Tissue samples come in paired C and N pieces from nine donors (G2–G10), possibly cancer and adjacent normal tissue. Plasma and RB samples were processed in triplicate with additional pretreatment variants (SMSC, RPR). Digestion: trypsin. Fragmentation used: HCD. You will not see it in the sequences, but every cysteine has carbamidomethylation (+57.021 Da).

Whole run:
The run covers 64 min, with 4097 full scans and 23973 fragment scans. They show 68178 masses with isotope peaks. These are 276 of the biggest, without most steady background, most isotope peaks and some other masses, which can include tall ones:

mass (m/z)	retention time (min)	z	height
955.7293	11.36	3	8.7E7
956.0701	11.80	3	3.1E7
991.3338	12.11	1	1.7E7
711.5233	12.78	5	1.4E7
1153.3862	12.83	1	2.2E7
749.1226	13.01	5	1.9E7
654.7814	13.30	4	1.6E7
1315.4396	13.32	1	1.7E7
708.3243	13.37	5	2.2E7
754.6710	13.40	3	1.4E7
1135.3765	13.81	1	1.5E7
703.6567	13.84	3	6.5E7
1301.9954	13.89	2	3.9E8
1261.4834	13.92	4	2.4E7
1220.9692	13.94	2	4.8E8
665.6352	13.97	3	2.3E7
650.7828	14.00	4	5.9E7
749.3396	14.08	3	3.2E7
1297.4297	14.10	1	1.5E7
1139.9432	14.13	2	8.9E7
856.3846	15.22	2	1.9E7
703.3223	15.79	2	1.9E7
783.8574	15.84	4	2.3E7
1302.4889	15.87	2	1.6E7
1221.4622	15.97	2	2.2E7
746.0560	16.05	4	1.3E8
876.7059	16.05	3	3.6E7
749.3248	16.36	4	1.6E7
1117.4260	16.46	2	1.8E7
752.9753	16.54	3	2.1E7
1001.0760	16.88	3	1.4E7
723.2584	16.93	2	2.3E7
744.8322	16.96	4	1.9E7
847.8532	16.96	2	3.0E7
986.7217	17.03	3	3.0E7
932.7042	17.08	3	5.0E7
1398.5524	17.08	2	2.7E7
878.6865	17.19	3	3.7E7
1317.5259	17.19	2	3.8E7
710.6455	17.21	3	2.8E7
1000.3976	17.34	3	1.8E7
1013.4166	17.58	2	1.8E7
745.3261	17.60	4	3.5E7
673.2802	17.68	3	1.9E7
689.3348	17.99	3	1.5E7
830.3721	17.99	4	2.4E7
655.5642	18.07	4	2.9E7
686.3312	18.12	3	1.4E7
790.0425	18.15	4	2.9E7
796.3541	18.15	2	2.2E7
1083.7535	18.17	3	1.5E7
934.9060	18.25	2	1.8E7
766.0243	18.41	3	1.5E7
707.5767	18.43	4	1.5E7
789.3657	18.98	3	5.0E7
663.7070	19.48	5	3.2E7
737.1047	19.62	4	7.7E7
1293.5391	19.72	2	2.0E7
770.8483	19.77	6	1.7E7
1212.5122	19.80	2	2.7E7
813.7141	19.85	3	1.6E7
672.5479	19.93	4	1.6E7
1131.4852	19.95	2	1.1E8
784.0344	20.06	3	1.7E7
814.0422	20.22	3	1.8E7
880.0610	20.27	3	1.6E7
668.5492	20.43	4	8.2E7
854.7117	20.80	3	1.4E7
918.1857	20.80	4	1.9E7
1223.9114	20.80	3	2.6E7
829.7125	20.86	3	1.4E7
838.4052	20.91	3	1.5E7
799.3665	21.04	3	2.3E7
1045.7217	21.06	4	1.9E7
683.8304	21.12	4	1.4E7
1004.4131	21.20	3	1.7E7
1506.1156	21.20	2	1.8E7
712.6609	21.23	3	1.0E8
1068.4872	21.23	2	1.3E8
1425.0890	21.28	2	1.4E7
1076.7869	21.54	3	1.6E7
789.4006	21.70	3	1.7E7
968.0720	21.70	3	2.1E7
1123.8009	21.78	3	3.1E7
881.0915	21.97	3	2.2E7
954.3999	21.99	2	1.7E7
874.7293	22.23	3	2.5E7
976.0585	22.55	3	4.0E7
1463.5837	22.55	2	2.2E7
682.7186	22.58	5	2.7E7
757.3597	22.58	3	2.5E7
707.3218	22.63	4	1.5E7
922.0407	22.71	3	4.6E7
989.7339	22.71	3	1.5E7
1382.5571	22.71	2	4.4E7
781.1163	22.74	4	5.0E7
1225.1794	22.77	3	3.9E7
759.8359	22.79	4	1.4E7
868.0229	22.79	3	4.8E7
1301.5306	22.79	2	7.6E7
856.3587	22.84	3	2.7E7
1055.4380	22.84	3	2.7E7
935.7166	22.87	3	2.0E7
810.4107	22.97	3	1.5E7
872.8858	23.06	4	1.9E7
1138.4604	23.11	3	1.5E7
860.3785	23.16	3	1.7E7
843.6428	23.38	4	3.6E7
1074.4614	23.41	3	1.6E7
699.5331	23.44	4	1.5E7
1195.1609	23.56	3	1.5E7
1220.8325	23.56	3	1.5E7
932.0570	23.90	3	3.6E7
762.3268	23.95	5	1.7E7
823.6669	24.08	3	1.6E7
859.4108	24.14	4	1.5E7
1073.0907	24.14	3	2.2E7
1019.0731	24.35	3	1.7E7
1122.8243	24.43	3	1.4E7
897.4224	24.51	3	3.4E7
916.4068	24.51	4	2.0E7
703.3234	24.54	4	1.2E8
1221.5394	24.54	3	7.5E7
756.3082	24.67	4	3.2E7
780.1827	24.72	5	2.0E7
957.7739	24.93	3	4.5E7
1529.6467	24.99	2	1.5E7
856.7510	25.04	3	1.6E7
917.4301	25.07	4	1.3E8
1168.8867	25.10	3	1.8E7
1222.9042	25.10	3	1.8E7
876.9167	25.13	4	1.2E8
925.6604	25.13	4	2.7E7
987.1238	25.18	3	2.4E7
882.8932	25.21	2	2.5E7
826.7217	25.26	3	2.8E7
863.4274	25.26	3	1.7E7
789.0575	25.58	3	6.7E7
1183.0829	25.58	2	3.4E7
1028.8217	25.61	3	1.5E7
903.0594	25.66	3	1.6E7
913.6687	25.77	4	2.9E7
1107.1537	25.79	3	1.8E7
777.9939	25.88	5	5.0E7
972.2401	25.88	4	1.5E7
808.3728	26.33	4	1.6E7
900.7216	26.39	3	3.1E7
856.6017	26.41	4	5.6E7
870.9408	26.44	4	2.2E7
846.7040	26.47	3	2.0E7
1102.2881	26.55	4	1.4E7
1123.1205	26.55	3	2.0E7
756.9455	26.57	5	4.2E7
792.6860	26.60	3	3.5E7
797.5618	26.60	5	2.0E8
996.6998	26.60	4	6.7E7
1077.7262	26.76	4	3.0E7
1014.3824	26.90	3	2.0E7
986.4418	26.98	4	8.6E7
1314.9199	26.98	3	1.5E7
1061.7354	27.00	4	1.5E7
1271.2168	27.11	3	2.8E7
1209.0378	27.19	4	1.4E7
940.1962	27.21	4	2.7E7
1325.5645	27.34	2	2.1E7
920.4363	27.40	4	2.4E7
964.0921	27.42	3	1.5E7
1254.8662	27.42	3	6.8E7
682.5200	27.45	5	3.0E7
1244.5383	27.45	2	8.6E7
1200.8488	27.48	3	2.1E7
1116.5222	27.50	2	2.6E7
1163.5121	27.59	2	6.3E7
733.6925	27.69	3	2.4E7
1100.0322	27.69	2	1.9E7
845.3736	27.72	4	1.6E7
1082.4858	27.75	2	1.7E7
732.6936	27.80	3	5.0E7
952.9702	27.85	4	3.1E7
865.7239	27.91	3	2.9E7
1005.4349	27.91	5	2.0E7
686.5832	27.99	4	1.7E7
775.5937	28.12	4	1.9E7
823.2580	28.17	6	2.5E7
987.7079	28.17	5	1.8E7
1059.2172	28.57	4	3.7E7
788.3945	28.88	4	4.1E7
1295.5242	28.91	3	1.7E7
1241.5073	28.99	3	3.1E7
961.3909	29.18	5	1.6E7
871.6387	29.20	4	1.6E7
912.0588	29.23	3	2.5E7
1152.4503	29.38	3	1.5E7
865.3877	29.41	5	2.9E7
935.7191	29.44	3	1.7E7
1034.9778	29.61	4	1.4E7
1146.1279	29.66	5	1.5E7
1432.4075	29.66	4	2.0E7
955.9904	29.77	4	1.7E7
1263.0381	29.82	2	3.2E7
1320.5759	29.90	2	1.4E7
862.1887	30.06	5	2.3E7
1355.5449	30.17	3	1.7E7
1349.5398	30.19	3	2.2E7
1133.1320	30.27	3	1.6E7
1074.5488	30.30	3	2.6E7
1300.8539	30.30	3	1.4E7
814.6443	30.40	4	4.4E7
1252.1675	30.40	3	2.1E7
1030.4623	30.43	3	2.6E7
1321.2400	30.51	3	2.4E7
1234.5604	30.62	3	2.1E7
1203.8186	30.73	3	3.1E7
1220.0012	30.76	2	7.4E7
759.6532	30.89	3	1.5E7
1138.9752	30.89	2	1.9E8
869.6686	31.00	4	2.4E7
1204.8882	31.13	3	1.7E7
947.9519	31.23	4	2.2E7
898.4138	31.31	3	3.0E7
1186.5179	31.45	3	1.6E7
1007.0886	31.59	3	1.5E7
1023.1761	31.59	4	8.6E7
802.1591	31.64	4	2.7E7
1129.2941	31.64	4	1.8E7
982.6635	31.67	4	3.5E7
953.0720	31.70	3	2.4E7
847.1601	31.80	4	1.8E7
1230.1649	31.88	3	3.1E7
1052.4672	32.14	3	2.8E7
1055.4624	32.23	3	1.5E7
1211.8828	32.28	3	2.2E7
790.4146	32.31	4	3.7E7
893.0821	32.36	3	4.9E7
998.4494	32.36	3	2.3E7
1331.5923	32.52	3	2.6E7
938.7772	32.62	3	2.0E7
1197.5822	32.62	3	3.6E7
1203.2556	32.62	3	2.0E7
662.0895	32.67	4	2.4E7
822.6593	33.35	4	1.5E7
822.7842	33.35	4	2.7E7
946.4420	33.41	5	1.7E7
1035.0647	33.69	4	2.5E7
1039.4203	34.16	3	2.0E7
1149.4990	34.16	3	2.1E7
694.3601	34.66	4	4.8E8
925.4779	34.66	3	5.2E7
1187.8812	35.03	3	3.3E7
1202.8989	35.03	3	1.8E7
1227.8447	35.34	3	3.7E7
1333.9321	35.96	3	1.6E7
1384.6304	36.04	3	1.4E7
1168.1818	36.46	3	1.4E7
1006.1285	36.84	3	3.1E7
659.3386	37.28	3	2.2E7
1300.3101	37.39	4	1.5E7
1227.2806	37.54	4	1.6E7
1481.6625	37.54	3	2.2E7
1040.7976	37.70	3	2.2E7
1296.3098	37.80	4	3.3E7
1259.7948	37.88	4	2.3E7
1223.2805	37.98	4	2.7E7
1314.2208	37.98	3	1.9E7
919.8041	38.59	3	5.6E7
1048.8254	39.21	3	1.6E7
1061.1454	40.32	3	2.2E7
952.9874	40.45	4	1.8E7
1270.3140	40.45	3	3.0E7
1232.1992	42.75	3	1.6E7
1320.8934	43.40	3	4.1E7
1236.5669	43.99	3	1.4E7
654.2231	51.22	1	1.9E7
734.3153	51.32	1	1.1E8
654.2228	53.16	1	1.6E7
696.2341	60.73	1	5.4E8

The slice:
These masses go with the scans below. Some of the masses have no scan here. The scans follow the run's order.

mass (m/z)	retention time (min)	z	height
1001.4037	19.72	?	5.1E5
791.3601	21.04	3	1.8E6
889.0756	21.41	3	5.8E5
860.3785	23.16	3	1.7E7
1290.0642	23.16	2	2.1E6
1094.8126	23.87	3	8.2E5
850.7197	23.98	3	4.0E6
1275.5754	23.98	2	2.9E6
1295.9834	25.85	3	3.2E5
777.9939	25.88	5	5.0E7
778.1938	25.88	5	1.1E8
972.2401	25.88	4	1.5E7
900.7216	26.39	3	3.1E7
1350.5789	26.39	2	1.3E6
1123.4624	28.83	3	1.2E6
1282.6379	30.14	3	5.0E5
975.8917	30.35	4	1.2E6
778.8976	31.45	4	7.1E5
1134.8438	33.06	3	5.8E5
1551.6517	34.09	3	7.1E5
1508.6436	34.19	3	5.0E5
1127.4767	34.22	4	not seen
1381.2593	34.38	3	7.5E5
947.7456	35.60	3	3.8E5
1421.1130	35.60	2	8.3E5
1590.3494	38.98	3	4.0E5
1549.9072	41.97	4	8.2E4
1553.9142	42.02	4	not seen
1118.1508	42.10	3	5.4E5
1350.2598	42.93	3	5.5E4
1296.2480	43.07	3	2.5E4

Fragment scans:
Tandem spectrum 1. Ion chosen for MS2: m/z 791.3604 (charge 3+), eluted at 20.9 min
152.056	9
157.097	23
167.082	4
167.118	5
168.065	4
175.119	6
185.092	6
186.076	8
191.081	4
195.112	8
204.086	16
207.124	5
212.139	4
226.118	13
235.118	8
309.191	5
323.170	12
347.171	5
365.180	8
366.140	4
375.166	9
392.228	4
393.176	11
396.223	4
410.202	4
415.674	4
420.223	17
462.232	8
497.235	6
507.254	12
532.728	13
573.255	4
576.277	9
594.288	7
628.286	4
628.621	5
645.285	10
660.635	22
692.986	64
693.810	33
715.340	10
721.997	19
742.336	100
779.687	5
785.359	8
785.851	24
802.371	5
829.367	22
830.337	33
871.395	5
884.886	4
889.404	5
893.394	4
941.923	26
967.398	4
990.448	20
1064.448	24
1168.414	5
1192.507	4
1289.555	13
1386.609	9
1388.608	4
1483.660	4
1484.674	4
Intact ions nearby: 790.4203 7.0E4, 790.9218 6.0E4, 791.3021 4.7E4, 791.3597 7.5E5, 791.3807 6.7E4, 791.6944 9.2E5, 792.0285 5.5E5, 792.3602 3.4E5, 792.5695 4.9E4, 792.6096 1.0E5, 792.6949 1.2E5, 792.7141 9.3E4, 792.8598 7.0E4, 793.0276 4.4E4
Peak annotations: none made
Match: unidentified

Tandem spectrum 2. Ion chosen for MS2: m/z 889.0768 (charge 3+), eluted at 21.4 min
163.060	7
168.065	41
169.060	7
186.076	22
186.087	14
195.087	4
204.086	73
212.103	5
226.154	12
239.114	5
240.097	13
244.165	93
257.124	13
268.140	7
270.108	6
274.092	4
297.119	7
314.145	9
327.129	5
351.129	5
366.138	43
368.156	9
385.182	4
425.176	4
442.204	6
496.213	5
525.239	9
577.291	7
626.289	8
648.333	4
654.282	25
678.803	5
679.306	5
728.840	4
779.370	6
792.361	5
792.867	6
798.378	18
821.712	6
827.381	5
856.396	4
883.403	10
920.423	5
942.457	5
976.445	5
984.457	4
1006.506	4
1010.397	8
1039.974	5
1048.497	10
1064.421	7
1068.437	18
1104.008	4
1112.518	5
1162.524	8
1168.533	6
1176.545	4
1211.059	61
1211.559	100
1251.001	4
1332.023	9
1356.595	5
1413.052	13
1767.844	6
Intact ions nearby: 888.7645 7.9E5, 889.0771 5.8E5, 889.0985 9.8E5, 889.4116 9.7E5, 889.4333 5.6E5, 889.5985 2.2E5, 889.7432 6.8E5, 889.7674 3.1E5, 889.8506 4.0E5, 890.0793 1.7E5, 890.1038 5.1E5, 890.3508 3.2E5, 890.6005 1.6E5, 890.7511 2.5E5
Peak annotations: 577.291 [y6], 648.333 [y7 +A], 779.370 [y8 +M], 1162.524 [y11 +GYY], 1356.595 [y13 +GH], 678.803 [y13++], 792.361 [y16++ +GAV], 856.396 [y17++ +Q], 920.423 [y18++ +Q], 984.457 [y19++ +Q], 1048.497 [y20++ +Q], 1112.518 [y21++ +Q], 1176.545 [y22++ +Q], 827.381 [y23+++ +Q], 186.087 [b2 +GQ], 314.145 [b3 +Q], 442.204 [b4 +Q], 1039.974 [y20-NH3++], 1104.008 [y21-NH3++], 169.060 [b2-NH3], 297.119 [b3-NH3], 425.176 [b4-NH3], 883.403 [parent-NH3+++], 679.306 [y13++ 13C], 792.867 [y16++ 13C]
Match: GQQQQQQQQGAVGHGYYMAGGTSQK [99%]

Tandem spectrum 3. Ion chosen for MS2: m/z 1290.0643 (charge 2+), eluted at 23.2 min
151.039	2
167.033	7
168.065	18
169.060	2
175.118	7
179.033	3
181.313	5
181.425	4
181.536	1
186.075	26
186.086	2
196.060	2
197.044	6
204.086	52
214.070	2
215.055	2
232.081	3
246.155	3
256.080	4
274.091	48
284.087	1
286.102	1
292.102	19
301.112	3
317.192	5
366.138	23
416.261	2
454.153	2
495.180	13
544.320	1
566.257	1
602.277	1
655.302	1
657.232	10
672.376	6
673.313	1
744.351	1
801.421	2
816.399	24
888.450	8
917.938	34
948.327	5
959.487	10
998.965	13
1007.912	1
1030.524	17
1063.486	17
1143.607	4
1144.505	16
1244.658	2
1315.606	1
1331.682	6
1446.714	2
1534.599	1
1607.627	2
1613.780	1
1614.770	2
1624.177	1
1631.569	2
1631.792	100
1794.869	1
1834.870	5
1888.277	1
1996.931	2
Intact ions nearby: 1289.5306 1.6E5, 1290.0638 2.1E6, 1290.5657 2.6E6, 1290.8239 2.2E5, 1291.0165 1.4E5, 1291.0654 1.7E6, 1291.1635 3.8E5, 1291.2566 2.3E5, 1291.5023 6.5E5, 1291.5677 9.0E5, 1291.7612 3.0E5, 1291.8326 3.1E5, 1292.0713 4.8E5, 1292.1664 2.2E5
Peak annotations: 175.118 [y1 +R], 246.155 [y2 +A], 317.192 [y3 +A], 416.261 [y4 +V], 544.320 [y5 +Q], 672.376 [y6 +Q], 801.421 [y7 +E], 888.450 [y8 +S], 959.487 [y9 +A], 1030.524 [y10 +A], 1143.607 [y11 +I], 1244.658 [y12 +T], 1331.682 [y13 +S], 1446.714 [y14 +D], 186.086 [b2 +GQ], 301.112 [b3 +D], 602.277 [b6 +STI], 673.313 [b7 +A], 744.351 [b8 +A], 1315.606 [b13], 169.060 [b2-NH3], 284.087 [b3-NH3], 655.302 [b7-H2O], 168.065 [HexNAc-2H2O], 186.075 [HexNAc-H2O], 204.086 [HexNAc], 274.091 [NeuAc-H2O], 292.102 [NeuAc], 366.138 [HexHexNAc], 657.232 [HexHexNAcNeuAc], 816.399 [Y0++], 917.938 [Y1++], 1631.792 [Y0], 1834.870 [Y1]
Match: GQDSTIAASEQQVAAR with O-linked sugar of composition HexNAc1Hex1NeuAc2 (+947.323 Da); the site is not settled [90%]

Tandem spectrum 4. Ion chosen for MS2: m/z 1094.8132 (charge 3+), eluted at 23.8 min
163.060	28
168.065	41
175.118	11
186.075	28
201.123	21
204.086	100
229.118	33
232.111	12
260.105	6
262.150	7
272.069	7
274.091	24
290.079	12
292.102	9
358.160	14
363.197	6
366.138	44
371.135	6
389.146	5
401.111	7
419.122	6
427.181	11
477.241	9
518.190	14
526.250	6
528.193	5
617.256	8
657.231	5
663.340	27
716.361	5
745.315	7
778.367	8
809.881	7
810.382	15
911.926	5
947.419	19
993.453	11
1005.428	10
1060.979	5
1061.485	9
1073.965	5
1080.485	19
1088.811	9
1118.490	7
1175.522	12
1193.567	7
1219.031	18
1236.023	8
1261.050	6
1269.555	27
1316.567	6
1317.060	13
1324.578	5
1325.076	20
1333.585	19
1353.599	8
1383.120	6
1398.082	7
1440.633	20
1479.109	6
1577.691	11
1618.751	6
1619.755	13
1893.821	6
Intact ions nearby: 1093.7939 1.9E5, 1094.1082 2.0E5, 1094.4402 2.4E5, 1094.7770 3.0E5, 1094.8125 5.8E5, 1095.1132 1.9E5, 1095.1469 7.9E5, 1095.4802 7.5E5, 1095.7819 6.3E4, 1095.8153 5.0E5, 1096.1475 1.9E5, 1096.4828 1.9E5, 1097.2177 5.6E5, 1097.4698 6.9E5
Peak annotations: 175.118 [y1 +R], 262.150 [y2 +S], 363.197 [y3 +T], 477.241 [y4 +N], 663.340 [y6 +SV], 778.367 [y7 +D], 993.453 [y9 +SQ], 1080.485 [y10 +S], 1193.567 [y11 +L], 1353.599 [y12 +C], 1440.633 [y13 +S], 1893.821 [y17], 947.419 [y17++], 1060.979 [y19++ +NI], 1118.490 [y20++ +N(+0.98)], 1175.522 [y21++ +N], 1219.031 [y22++ +S], 1269.555 [y23++ +T], 1333.585 [y24++ +Q], 1383.120 [y25++ +V], 229.118 [b2 +VE], 358.160 [b3 +E], 518.190 [b4 +C], 617.256 [b5 +V], 745.315 [b6 +Q], 1261.050 [y23-NH3++], 1324.578 [y24-H2O++], 1325.076 [y24-NH3++], 201.123 [a2], 1088.811 [parent-H2O+++], 232.111 [internal-CV-CO], 260.105 [internal-CV], 272.069 [internal-EC-H2O], 290.079 [internal-EC], 371.135 [internal-ECV-H2O], 389.146 [internal-ECV], 401.111 [internal-EEC-H2O], 419.122 [internal-EEC], 1061.485 [y19++ 13C]
Match: VEECVQTSNN(+0.98)NISTQHSCLSSQDSVNTSR [75%]; alternatively VEECVQTSNNN(+0.98)ISTQHSCLSSQDSVNTSR [15%]; alternatively VEECVQTSN(+0.98)NNISTQHSCLSSQDSVNTSR [5%]
Positional isomers that this scan does not fully resolve.

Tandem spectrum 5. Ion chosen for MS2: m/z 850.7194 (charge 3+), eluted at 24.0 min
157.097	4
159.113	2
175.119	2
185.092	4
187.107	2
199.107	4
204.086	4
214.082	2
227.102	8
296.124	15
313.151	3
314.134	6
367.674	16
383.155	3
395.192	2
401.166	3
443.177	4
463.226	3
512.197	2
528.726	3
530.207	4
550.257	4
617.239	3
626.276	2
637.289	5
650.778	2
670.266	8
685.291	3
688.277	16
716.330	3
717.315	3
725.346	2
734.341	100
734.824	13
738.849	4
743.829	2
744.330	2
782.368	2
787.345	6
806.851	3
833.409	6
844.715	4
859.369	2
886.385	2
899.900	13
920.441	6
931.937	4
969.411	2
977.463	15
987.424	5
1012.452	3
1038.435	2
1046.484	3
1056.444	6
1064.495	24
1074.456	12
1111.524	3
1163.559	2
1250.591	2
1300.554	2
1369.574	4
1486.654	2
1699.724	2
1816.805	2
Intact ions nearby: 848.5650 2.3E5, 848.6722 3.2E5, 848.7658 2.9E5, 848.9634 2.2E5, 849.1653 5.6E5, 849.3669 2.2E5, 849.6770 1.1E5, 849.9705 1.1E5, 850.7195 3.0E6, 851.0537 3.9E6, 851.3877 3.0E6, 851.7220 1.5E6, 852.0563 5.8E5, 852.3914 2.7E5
Peak annotations: 175.119 [y1 +R], 463.226 [y5], 550.257 [y6 +S], 637.289 [y7 +S], 734.341 [y8 +P], 367.674 [y8++], 833.409 [y9 +V], 920.441 [y10 +S], 977.463 [y11 +G], 1064.495 [y12 +S], 1163.559 [y13 +V], 1250.591 [y14 +S], 738.849 [y16++ +PE], 782.368 [y17++ +S], 931.937 [y20++ +PTT], 185.092 [b2 +SP], 401.166 [b4 +SE], 530.207 [b5 +E], 617.239 [b6 +S], 688.277 [b7 +A], 886.385 [b9 +PT], 987.424 [b10 +T], 1074.456 [b11 +S], 1300.554 [b13 +PE], 1486.654 [b15 +SV], 1816.805 [b19], 716.330 [y8-H2O], 717.315 [y8-NH3], 1046.484 [y12-H2O], 383.155 [b4-H2O], 512.197 [b5-H2O], 670.266 [b7-H2O], 969.411 [b10-H2O], 1056.444 [b11-H2O], 1369.574 [b14-H2O], 1699.724 [b18-H2O], 157.097 [a2], 844.715 [parent-H2O+++], 159.113 [internal-SV-CO], 187.107 [internal-SV], 199.107 [internal-PT], 227.102 [internal-PE], 296.124 [internal-PSE-H2O], 314.134 [internal-PSE], 443.177 [internal-PSEE]
Match: SPSEESAPTTSPESVSGSVPSSGSSGR [98%]

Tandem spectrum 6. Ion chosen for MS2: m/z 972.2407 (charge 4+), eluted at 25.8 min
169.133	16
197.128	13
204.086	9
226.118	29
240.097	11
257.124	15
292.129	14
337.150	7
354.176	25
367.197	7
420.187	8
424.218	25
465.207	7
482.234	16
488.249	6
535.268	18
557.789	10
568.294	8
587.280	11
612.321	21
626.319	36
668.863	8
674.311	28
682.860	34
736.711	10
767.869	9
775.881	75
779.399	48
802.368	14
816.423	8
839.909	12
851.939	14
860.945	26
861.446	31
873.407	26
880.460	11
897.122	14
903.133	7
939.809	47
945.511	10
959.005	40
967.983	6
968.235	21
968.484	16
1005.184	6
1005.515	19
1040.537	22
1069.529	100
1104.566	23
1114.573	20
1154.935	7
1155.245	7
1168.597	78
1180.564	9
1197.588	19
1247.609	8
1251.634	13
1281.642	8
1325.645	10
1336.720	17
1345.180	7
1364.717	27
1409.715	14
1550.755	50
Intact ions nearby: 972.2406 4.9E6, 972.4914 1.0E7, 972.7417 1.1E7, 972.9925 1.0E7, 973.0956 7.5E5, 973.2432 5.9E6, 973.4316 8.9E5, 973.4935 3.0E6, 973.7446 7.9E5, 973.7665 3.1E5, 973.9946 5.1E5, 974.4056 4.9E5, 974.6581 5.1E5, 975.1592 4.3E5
Peak annotations: 367.197 [y3 +GYK], 424.218 [y4 +G], 587.280 [y5 +Y], 674.311 [y6 +S], 802.368 [y7 +Q], 873.407 [y8 +A], 1069.529 [y10 +PV], 535.268 [y10++], 1197.588 [y11 +Q], 1325.645 [y12 +Q], 1550.755 [y14 +PQ], 775.881 [y14++], 839.909 [y15++ +Q], 880.460 [b7], 1114.573 [b9 +PH], 557.789 [b9++], 1251.634 [b10 +H], 626.319 [b10++], 1364.717 [b11 +I], 682.860 [b11++], 860.945 [b15++], 959.005 [b17++ +PV], 1040.537 [b18++ +Y], 1104.566 [b19++ +Q], 736.711 [b19+++], 1168.597 [b20++ +Q], 779.399 [b20+++], 1345.180 [b23++ +PQQ], 897.122 [b23+++], 939.809 [b24+++ +Q], 1005.184 [b26+++ +PV], 1180.564 [y11-NH3], 816.423 [b14-H2O++], 851.939 [b15-H2O++], 1336.720 [a11], 967.983 [parent-NH3++++], 169.133 [internal-PV-CO], 197.128 [internal-PV], 226.118 [internal-QP], 257.124 [internal-QQ], 292.129 [internal-YQ], 354.176 [internal-QQP], 420.187 [internal-YQQ], 482.234 [internal-QQQP], 488.249 [internal-PVYQ], 861.446 [b15++ 13C], 968.235 [parent-NH3++++ 13C], 968.484 [parent-NH3++++ 13C2], 1005.515 [b26+++ 13C]
Match: RPLEQQQPHHIPTSAPVYQQPQQQPVAQSYGGYK [99%]

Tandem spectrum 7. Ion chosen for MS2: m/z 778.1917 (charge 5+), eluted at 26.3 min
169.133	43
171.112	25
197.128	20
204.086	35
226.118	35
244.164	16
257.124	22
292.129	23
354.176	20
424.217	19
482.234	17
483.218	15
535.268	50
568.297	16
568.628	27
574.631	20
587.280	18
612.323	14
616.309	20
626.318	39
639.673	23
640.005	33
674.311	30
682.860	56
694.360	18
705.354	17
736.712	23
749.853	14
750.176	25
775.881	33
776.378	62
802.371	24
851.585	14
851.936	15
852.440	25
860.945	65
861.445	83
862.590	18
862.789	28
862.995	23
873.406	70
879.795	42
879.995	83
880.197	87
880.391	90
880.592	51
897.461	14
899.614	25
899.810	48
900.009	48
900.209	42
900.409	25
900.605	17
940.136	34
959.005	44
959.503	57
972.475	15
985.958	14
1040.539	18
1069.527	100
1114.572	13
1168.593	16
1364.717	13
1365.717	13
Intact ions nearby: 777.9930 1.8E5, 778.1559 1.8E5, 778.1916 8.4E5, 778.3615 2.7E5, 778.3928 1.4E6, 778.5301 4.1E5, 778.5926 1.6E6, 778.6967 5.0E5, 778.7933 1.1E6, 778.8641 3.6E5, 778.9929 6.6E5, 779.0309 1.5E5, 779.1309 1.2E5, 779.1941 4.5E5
Peak annotations: 424.217 [y4], 587.280 [y5 +Y], 674.311 [y6 +S], 802.371 [y7 +Q], 873.406 [y8 +A], 972.475 [y9 +V], 1069.527 [y10 +P], 535.268 [y10++], 776.378 [y14++], 985.958 [y17++ +YQQ], 1114.572 [b9], 626.318 [b10++ +H], 1364.717 [b11 +I], 682.860 [b11++], 860.945 [b15++], 959.005 [b17++ +PV], 639.673 [b17+++], 1040.539 [b18++ +Y], 736.712 [b19+++ +Q], 1168.593 [b20++ +Q], 940.136 [b24+++], 959.503 [b8-H2O], 851.936 [b15-H2O++], 169.133 [internal-PV-CO], 171.112 [internal-VA], 197.128 [internal-PV], 226.118 [internal-QP], 257.124 [internal-QQ], 292.129 [internal-YQ], 354.176 [internal-QQP], 482.234 [internal-QQQP], 483.218 [internal-QPQQ(+0.98)], 616.309 [internal-PVYQQ], 640.005 [b17+++ 13C], 852.440 [b15-H2O++ 13C], 861.445 [b15++ 13C], 1365.717 [b11 13C]
Match: RPLEQQQPHHIPTSAPVYQQPQQ(+0.98)QPVAQSYGGYK [25%]; alternatively RPLEQQQPHHIPTSAPVYQQPQQQ(+0.98)PVAQSYGGYK [25%]; alternatively RPLEQQQPHHIPTSAPVYQQPQ(+0.98)QQPVAQSYGGYK [25%]
Positional isomers that this scan does not fully resolve.

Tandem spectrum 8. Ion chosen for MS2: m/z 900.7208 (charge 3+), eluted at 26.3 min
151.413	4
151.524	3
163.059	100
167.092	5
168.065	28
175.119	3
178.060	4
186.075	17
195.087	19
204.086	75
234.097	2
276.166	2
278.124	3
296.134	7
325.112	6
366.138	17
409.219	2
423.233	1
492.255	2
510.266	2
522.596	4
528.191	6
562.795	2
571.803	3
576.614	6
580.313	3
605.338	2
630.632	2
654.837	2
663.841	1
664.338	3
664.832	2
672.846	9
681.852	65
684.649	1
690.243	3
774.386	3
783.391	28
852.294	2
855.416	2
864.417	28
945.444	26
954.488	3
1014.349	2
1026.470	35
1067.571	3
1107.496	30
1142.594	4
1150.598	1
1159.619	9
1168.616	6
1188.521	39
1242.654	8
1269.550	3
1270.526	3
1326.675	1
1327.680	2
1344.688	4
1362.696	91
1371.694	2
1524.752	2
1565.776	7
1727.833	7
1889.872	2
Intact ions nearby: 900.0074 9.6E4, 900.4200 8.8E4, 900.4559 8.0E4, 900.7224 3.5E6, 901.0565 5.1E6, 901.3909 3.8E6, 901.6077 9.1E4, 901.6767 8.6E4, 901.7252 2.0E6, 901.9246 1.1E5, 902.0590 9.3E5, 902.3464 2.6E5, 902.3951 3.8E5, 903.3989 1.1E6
Peak annotations: 175.119 [y1 +R], 276.166 [y2 +T], 423.233 [y3 +F], 195.087 [b2 +GH], 296.134 [b3 +T], 409.219 [b4 +L], 510.266 [b5 +T], 278.124 [b3-H2O], 492.255 [b5-H2O], 605.338 [b6-H2O], 167.092 [a2], 168.065 [HexNAc-2H2O], 186.075 [HexNAc-H2O], 204.086 [HexNAc], 366.138 [HexHexNAc], 522.596 [Y2+++], 528.191 [Hex2HexNAc], 576.614 [Y3+++], 580.313 [Y0++], 630.632 [Y4+++], 681.852 [Y1++], 684.649 [Y5+++], 783.391 [Y2++], 864.417 [Y3++], 945.444 [Y4++], 1026.470 [Y5++], 1159.619 [Y0], 1362.696 [Y1], 1565.776 [Y2], 1727.833 [Y3], 1889.872 [Y4]
Match: GHTLTLN(+1540.53)FTR [90%]

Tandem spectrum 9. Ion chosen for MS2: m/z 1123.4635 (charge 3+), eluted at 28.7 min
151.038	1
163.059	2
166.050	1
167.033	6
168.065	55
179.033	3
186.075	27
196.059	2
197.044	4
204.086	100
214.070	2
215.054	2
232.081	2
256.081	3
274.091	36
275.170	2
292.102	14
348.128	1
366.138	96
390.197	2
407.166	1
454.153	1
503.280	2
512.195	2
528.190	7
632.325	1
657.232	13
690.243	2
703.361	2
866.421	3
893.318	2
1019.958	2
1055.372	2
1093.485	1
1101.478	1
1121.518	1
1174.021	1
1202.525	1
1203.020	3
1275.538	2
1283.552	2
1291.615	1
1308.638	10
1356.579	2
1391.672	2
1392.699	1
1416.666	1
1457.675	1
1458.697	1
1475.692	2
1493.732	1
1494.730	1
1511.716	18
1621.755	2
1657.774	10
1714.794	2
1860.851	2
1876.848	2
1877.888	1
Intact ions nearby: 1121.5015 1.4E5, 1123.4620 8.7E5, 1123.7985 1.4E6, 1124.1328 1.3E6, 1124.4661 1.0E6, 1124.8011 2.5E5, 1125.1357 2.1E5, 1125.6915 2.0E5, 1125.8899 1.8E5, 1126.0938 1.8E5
Peak annotations: 275.170 [y3 +GAK], 390.197 [y4 +D], 503.280 [y5 +I], 632.325 [y6 +E], 703.361 [y7 +A], 866.421 [y8 +Y], 168.065 [HexNAc-2H2O], 186.075 [HexNAc-H2O], 204.086 [HexNAc], 274.091 [NeuAc-H2O], 292.102 [NeuAc], 366.138 [HexHexNAc], 512.195 [HexHexNAcFuc], 528.190 [Hex2HexNAc], 657.232 [HexHexNAcNeuAc], 1019.958 [Y4++], 1308.638 [Y0], 1511.716 [Y1], 1657.774 [Y1+Fuc], 1714.794 [Y2], 1860.851 [Y2+Fuc], 1876.848 [Y3]
Match: N(+2059.73)ASGIYAEIDGAK [90%]

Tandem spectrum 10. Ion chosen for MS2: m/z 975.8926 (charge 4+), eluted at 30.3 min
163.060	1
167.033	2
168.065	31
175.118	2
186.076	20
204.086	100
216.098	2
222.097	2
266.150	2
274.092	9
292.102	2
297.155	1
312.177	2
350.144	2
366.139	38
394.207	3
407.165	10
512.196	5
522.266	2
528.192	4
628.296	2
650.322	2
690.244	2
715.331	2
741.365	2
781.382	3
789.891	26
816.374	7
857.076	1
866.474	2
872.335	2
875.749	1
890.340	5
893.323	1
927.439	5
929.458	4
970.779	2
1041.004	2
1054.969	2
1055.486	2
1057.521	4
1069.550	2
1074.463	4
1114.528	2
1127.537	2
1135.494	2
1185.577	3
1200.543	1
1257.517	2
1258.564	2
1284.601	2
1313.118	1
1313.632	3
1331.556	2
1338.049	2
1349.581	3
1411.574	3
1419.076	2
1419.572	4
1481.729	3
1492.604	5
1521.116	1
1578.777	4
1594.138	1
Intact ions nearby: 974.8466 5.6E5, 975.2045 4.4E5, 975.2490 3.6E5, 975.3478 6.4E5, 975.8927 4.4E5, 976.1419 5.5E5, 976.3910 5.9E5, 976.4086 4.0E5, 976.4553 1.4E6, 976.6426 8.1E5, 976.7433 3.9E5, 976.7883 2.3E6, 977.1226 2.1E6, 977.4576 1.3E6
Peak annotations: none made
Match: unassigned

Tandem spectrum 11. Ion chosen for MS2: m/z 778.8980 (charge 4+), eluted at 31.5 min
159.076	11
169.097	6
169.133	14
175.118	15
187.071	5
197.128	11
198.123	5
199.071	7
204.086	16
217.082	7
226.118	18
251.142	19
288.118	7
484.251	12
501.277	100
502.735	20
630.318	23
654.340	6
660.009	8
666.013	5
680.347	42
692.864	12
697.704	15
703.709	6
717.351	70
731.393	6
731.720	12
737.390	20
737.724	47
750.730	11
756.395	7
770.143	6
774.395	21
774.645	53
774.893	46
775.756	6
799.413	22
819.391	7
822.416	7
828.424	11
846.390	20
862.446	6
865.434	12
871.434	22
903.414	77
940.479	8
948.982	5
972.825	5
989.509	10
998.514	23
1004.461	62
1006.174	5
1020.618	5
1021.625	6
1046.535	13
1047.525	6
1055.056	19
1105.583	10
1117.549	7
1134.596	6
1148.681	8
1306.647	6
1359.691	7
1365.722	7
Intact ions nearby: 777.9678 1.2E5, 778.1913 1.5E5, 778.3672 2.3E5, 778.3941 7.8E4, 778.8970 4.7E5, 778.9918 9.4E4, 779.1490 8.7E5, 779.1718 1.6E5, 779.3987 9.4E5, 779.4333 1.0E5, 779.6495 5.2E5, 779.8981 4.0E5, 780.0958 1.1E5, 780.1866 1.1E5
Peak annotations: 175.118 [y1 +R], 501.277 [y4 +PQT], 251.142 [y4++], 630.318 [y5 +E], 717.351 [y6 +S], 846.390 [y7 +E], 903.414 [y8 +G], 1004.461 [y9 +T], 502.735 [y9++], 1117.549 [y10 +L], 972.825 [y27+++], 197.128 [b2 +VP], 1020.618 [b10], 1148.681 [b11 +Q], 1365.722 [b13 +GC], 998.514 [b19++], 666.013 [b19+++], 1055.056 [b20++ +L], 703.709 [b20+++], 1105.583 [b21++ +T], 737.390 [b21+++], 756.395 [b22+++ +G], 799.413 [b23+++ +E], 828.424 [b24+++ +S], 1306.647 [b25++ +E], 871.434 [b25+++], 484.251 [y4-NH3], 989.509 [b19-H2O++], 1046.535 [b20-NH3++], 169.133 [a2], 774.395 [parent-H2O++++], 774.645 [parent-NH3++++], 159.076 [internal-TG], 169.097 [internal-PA], 187.071 [internal-AD], 198.123 [internal-PQ-CO], 199.071 [internal-ES-H2O], 217.082 [internal-ES], 226.118 [internal-PQ], 288.118 [internal-TGE], 737.724 [b21+++ 13C], 774.893 [parent-NH3++++ 13C], 1021.625 [b10 13C]
Match: VPADIRILAAQGCKVDNSSLTGESEPQTR [90%]

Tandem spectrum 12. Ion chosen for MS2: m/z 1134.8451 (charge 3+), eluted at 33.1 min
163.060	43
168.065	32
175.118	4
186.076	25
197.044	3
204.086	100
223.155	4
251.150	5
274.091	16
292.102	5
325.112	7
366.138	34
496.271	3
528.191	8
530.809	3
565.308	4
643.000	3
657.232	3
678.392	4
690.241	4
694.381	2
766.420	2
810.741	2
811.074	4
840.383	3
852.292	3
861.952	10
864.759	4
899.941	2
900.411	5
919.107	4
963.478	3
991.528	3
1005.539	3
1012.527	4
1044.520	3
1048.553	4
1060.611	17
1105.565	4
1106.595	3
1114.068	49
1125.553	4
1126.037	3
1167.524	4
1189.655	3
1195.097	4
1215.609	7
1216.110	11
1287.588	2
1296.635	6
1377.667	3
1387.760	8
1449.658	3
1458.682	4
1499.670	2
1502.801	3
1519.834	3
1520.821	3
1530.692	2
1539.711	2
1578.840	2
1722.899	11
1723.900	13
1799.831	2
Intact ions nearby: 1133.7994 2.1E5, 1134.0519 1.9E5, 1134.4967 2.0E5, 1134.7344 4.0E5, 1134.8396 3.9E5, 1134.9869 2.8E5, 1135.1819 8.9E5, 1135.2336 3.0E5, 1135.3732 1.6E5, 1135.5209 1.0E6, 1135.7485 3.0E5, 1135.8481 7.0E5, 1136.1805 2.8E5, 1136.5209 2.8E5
Peak annotations: 175.118 [y1 +R], 565.308 [y5], 678.392 [y6 +I], 1060.611 [y10], 530.809 [y10++], 1189.655 [y11 +E], 1387.760 [y13 +PT], 694.381 [y13++], 251.150 [b2 +HL], 223.155 [a2], 168.065 [HexNAc-2H2O], 186.076 [HexNAc-H2O], 204.086 [HexNAc], 366.138 [HexHexNAc], 528.191 [Hex2HexNAc], 810.741 [Y2+++], 864.759 [Y3+++], 1012.527 [Y0++], 1114.068 [Y1++], 1215.609 [Y2++], 1296.635 [Y3++], 1377.667 [Y4++], 1458.682 [Y5++], 811.074 [Y2+++ 13C], 1216.110 [Y2++ 13C]
Match: HLNASNPTEPATIIFTAAR plus an N-glycan near 1378 Da; its composition is open [90%]

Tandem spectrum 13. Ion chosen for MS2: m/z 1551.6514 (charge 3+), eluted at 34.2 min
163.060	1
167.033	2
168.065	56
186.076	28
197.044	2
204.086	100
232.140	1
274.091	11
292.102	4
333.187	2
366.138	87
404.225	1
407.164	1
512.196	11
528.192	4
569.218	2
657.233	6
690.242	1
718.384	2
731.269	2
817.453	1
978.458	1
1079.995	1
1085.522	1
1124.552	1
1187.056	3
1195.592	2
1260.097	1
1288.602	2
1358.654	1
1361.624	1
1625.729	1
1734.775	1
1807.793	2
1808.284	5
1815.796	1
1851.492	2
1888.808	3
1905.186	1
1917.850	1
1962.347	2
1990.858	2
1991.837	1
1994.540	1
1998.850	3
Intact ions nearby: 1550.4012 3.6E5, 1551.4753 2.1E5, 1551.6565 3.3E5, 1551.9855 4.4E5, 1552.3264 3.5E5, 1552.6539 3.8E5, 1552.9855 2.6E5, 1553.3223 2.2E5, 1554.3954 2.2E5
Peak annotations: 232.140 [y2 +GR], 333.187 [y3 +T], 404.225 [y4 +A], 718.384 [y7 +SNL], 817.453 [y8 +V], 1124.552 [y10 +CF], 1195.592 [y11 +A], 1358.654 [y12 +Y], 978.458 [y18++], 168.065 [HexNAc-2H2O], 186.076 [HexNAc-H2O], 204.086 [HexNAc], 366.138 [HexHexNAc], 512.196 [HexHexNAcFuc], 528.192 [Hex2HexNAc], 1085.522 [Y0++], 1187.056 [Y1++], 1260.097 [Y1+Fuc++], 1288.602 [Y2++], 1361.624 [Y2+Fuc++]
Match: ITPNNNGTYACFVSNLATGR carrying about 2483 Da of N-glycan of unsettled composition [90%]

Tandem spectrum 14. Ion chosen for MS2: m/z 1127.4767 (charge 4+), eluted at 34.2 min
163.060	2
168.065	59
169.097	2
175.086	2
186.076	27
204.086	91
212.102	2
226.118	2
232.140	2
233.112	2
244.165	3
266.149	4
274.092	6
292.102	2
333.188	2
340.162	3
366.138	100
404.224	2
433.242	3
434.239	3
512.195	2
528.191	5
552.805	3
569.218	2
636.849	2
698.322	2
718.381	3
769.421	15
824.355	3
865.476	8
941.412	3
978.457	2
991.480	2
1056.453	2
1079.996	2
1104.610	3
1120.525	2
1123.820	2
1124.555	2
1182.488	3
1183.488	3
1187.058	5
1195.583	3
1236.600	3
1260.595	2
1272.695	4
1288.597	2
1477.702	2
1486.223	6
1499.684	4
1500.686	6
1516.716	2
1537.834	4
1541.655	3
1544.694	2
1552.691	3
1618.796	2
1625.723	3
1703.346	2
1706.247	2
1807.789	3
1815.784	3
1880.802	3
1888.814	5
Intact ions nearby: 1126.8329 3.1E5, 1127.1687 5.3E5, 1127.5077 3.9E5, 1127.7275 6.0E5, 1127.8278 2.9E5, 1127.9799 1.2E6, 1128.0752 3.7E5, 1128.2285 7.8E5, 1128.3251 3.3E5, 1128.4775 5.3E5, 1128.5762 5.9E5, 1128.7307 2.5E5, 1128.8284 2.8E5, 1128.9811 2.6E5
Peak annotations: 232.140 [y2 +GR], 333.188 [y3 +T], 404.224 [y4 +A], 718.381 [y7 +SNL], 1124.555 [y10 +CFV], 1195.583 [y11 +A], 1516.716 [y14 +GTY], 978.457 [y18++], 1499.684 [y14-NH3], 168.065 [HexNAc-2H2O], 186.076 [HexNAc-H2O], 204.086 [HexNAc], 366.138 [HexHexNAc], 512.195 [HexHexNAcFuc], 528.191 [Hex2HexNAc], 1187.058 [Y1++], 1288.597 [Y2++], 212.102 [internal-PN], 1500.686 [y14-NH3 13C]
Match: ITPNNNGTYACFVSNLATGR carrying about 2337 Da of N-glycan of unsettled composition [90%]

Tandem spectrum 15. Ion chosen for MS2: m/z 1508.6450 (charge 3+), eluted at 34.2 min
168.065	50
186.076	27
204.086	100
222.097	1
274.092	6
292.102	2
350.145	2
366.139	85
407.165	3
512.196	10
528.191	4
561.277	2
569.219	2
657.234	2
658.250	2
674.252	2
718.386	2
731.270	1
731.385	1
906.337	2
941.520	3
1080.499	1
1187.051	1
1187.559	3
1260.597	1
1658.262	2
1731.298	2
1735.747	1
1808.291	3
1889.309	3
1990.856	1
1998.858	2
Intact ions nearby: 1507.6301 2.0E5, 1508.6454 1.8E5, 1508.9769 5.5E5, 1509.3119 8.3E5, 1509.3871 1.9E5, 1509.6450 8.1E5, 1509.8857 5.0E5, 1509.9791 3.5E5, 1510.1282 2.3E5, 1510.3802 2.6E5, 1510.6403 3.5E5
Peak annotations: none made
Match: no peptide assigned

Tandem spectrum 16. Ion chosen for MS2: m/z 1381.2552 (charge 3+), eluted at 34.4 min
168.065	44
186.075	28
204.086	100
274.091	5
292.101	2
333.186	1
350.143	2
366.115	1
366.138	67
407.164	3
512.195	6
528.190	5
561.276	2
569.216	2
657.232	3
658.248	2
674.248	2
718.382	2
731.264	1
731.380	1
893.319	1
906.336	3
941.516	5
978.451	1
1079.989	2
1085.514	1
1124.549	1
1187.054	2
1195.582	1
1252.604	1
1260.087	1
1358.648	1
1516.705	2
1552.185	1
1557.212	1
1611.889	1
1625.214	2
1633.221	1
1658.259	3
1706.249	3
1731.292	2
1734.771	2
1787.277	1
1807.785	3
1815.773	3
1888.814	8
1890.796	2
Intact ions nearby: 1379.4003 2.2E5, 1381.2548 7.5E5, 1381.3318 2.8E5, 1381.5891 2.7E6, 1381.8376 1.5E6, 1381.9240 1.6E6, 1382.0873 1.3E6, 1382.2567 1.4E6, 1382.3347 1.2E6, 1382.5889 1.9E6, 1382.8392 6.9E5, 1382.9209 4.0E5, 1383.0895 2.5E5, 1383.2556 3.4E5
Peak annotations: 333.186 [y3 +TGR], 718.382 [y7], 1124.549 [y10 +CFV], 1195.582 [y11 +A], 1358.648 [y12 +Y], 1516.705 [y14 +GT], 978.451 [y18++], 168.065 [HexNAc-2H2O], 186.075 [HexNAc-H2O], 204.086 [HexNAc], 366.138 [HexHexNAc], 512.195 [HexHexNAcFuc], 528.190 [Hex2HexNAc], 1085.514 [Y0++], 1187.054 [Y1++], 1260.087 [Y1+Fuc++]
Match: ITPNNNGTYACFVSNLATGR, glycosylated (about 1972 Da of glycan, composition uncertain) [90%]

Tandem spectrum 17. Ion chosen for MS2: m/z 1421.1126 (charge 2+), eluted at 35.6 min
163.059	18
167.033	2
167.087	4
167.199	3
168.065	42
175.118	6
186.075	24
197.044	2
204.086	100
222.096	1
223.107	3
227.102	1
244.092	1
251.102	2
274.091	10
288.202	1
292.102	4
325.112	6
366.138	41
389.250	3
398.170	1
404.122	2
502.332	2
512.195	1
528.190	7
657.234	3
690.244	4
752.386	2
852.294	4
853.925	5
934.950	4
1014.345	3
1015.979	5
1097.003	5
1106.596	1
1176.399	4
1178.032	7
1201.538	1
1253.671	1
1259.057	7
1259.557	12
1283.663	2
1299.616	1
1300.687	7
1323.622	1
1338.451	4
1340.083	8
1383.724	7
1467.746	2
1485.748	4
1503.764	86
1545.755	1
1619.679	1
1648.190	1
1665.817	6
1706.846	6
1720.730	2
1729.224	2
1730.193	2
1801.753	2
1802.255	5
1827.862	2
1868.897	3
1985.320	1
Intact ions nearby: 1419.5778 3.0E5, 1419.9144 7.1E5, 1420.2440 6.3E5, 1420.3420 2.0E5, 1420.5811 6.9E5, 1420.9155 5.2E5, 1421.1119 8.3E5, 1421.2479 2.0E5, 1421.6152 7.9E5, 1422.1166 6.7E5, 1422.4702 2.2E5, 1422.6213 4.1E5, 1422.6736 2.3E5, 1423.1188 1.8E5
Peak annotations: 175.118 [y1 +R], 288.202 [y2 +I], 389.250 [y3 +T], 502.332 [y4 +L], 251.102 [b2 +SY], 398.170 [b3 +F], 223.107 [a2], 168.065 [HexNAc-2H2O], 186.075 [HexNAc-H2O], 204.086 [HexNAc], 366.138 [HexHexNAc], 528.190 [Hex2HexNAc], 752.386 [Y1++], 853.925 [Y2++], 934.950 [Y3++], 1015.979 [Y4++], 1097.003 [Y5++], 1300.687 [Y0], 1503.764 [Y1], 1706.846 [Y2], 1868.897 [Y3]
Match: SYFSSLNLTIR, glycosylated (about 1541 Da of glycan, composition uncertain) [90%]

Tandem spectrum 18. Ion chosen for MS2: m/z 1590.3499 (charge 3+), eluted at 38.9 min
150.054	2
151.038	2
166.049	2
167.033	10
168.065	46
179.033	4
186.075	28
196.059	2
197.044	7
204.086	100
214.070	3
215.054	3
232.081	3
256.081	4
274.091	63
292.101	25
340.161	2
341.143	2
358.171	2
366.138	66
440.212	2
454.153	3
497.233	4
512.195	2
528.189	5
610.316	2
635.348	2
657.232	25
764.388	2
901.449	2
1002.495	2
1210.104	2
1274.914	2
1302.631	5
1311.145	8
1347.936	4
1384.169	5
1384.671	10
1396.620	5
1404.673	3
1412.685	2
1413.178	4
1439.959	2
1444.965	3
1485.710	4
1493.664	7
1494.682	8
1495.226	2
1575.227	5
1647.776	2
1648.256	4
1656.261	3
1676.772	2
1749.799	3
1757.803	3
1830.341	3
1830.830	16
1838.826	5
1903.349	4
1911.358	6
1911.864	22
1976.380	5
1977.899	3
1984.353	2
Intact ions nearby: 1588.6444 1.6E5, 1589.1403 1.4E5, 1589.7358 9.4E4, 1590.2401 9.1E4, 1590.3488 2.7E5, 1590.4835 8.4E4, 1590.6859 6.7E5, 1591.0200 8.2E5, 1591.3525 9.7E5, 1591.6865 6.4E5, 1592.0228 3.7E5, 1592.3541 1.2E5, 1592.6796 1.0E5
Peak annotations: 635.348 [y5], 764.388 [y6 +E], 901.449 [y7 +H], 1002.495 [y8 +T], 358.171 [b3 +QTQ], 340.161 [b3-H2O], 341.143 [b3-NH3], 440.212 [b4-NH3], 497.233 [b5-NH3], 610.316 [b6-NH3], 168.065 [HexNAc-2H2O], 186.075 [HexNAc-H2O], 204.086 [HexNAc], 274.091 [NeuAc-H2O], 292.101 [NeuAc], 366.138 [HexHexNAc], 512.195 [HexHexNAcFuc], 528.189 [Hex2HexNAc], 657.232 [HexHexNAcNeuAc], 1311.145 [Y1++], 1384.169 [Y1+Fuc++], 1412.685 [Y2++], 1485.710 [Y2+Fuc++], 1384.671 [Y1+Fuc++ 13C], 1413.178 [Y2++ 13C]
Match: QTQVGIVQYGEN(+2350.83)VTHEFNLNK [90%]

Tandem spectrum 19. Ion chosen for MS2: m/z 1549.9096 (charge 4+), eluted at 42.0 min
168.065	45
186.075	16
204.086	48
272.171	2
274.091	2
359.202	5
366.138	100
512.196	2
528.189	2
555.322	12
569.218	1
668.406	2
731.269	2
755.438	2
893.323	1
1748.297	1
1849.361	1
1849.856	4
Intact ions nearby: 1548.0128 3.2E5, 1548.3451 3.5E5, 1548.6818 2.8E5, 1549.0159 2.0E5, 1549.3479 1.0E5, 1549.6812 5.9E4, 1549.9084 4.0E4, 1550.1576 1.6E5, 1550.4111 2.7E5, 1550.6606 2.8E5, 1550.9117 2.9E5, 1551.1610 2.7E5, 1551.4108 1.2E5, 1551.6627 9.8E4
Peak annotations: none made
Match: no reliable match

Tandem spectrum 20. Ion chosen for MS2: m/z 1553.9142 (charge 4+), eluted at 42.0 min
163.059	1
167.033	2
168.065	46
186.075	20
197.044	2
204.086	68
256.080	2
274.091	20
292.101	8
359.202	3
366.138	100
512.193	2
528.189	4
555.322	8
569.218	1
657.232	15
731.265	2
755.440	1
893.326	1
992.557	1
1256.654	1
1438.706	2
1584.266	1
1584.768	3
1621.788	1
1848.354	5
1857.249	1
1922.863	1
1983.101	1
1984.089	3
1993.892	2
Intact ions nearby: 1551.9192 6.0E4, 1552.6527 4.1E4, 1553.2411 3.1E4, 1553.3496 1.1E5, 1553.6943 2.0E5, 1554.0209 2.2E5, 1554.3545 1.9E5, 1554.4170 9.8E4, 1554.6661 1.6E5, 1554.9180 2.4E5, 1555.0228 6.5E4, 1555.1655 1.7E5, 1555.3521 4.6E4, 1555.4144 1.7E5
Peak annotations: none made
Match: unidentified

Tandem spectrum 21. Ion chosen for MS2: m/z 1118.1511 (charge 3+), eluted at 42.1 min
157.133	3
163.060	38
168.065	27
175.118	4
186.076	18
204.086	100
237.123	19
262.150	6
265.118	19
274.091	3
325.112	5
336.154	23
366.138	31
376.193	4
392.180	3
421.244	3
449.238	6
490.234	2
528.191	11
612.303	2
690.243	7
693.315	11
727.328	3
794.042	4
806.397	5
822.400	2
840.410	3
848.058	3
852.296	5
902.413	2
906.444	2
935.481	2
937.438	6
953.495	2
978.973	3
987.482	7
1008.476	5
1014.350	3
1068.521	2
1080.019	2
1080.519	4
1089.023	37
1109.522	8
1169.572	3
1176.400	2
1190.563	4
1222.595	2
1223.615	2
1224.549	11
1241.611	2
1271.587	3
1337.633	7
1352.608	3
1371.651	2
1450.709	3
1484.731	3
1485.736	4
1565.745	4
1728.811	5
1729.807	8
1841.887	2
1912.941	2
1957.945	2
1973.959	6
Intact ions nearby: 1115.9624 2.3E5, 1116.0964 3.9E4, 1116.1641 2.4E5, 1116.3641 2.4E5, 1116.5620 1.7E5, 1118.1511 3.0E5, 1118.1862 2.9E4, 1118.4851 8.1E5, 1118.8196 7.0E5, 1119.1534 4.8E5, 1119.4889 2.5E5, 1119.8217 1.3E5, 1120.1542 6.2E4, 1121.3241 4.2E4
Peak annotations: 175.118 [y1 +R], 262.150 [y2 +S], 376.193 [y3 +N], 490.234 [y4 +N], 906.444 [y8], 265.118 [b2 +TY], 336.154 [b3 +A], 449.238 [b4 +I], 612.303 [b5 +Y], 727.328 [b6 +D], 840.410 [b7 +L], 953.495 [b8 +L], 1068.521 [b9 +D], 1169.572 [b10 +T], 1371.651 [b12 +AM], 1484.731 [b13 +I], 822.400 [b7-H2O], 935.481 [b8-H2O], 1222.595 [b11-H2O], 237.123 [a2], 421.244 [a4], 168.065 [HexNAc-2H2O], 186.076 [HexNAc-H2O], 204.086 [HexNAc], 366.138 [HexHexNAc], 528.191 [Hex2HexNAc], 794.042 [Y2+++], 848.058 [Y3+++], 987.482 [Y0++], 1089.023 [Y1++], 1190.563 [Y2++], 1271.587 [Y3++], 1352.608 [Y4++], 1973.959 [Y0], 392.180 [internal-IYD], 1485.736 [b13 13C]
Match: TYAIYDLLDTAMINNSR with an N-glycan of about 1378 Da, composition not settled [90%]

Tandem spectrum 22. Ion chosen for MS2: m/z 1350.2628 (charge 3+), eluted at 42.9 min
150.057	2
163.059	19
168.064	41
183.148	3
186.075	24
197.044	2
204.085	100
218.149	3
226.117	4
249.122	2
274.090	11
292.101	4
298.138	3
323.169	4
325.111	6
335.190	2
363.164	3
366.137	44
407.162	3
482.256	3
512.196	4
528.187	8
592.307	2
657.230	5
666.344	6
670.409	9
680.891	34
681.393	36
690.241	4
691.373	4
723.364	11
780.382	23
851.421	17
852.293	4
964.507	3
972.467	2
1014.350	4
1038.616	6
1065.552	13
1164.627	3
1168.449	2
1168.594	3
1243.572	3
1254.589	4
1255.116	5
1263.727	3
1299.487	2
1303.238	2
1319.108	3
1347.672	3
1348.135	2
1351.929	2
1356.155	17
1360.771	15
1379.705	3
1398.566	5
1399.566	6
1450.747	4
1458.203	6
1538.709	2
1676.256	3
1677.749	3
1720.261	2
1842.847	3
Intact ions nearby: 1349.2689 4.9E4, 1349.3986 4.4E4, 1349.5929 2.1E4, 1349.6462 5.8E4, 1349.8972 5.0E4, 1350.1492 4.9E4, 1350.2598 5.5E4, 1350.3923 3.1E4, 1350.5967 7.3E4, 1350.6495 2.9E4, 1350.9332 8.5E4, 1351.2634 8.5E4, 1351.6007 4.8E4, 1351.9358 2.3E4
Peak annotations: 335.190 [y3 +TSK], 482.256 [y4 +F], 666.344 [y6 +PS], 723.364 [y7 +G], 780.382 [y8 +G], 851.421 [y9 +A], 964.507 [y10 +L], 1065.552 [y11 +T], 1164.627 [y12 +V], 1379.705 [y14 +NT], 1450.747 [y15 +A], 249.122 [b2 +TF], 363.164 [b3 +N], 1243.572 [b11], 168.064 [HexNAc-2H2O], 186.075 [HexNAc-H2O], 204.085 [HexNAc], 366.137 [HexHexNAc], 528.187 [Hex2HexNAc], 1356.155 [Y1++], 1538.709 [Y3++]
Match: TFNYNFSALANTVTLAGGPSFTSK carrying about 1541 Da of N-glycan of unsettled composition [90%]

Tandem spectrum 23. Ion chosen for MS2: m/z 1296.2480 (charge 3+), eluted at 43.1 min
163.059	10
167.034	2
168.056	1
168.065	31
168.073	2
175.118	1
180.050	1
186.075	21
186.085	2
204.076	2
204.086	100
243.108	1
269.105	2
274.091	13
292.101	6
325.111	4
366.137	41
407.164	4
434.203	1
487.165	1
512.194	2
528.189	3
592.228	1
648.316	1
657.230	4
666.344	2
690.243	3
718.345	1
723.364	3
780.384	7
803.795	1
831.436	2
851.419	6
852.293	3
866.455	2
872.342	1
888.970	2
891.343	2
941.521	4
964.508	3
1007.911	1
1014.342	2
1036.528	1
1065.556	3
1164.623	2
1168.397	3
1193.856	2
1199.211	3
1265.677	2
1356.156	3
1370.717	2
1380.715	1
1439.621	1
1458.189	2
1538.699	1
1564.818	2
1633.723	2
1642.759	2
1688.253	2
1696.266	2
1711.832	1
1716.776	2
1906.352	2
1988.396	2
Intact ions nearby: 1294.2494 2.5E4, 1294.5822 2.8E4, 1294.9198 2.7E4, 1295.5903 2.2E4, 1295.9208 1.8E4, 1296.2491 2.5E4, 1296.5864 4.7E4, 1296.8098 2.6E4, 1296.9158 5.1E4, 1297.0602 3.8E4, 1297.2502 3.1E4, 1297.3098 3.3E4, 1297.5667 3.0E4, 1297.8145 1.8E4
Peak annotations: none made
Match: not identified

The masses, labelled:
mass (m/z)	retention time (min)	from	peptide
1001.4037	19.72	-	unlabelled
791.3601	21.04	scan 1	unlabelled
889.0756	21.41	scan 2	GQQQQQQQQGAVGHGYYMAGGTSQK
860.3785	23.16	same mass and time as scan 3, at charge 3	GQDSTIAASEQQVAAR with O-linked sugar of composition HexNAc1Hex1NeuAc2 (+947.323 Da); the site is not settled
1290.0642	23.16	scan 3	GQDSTIAASEQQVAAR and O-linked sugar of composition HexNAc1Hex1NeuAc2 (+947.323 Da), position not fixed by the fragments
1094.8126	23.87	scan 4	VEECVQTSNN(+0.98)NISTQHSCLSSQDSVNTSR (site uncertain)
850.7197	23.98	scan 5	SPSEESAPTTSPESVSGSVPSSGSSGR
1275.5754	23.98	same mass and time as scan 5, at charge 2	SPSEESAPTTSPESVSGSVPSSGSSGR
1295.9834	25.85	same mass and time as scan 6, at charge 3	RPLEQQQPHHIPTSAPVYQQPQQQPVAQSYGGYK
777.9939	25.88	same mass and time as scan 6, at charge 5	RPLEQQQPHHIPTSAPVYQQPQQQPVAQSYGGYK
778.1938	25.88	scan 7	RPLEQQQPHHIPTSAPVYQQPQQ(+0.98)QPVAQSYGGYK (only a guess)
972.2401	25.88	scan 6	RPLEQQQPHHIPTSAPVYQQPQQQPVAQSYGGYK
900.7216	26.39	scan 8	GHTLTLN(+1540.53)FTR
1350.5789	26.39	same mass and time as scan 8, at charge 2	GHTLTLN(+1540.53)FTR
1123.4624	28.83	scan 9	N(+2059.73)ASGIYAEIDGAK
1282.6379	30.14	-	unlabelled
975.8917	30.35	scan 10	unlabelled
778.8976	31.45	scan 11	VPADIRILAAQGCKVDNSSLTGESEPQTR
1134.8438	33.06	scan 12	HLNASNPTEPATIIFTAAR, glycosylated (about 1378 Da of glycan, composition uncertain)
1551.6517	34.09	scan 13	ITPNNNGTYACFVSNLATGR with an N-glycan of about 2483 Da, composition not settled
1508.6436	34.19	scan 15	unlabelled
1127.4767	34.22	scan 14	ITPNNNGTYACFVSNLATGR carrying about 2337 Da of N-glycan of unsettled composition
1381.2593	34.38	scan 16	ITPNNNGTYACFVSNLATGR carrying about 1972 Da of N-glycan of unsettled composition
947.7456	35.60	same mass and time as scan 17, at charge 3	SYFSSLNLTIR with an N-glycan of about 1541 Da, composition not settled
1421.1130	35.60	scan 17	SYFSSLNLTIR carrying about 1541 Da of N-glycan of unsettled composition
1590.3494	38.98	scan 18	QTQVGIVQYGEN(+2350.83)VTHEFNLNK
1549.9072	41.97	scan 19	unlabelled
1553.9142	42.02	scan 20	unlabelled
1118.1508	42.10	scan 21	TYAIYDLLDTAMINNSR, glycosylated (about 1378 Da of glycan, composition uncertain)
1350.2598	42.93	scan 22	TFNYNFSALANTVTLAGGPSFTSK, glycosylated (about 1541 Da of glycan, composition uncertain)
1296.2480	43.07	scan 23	unlabelled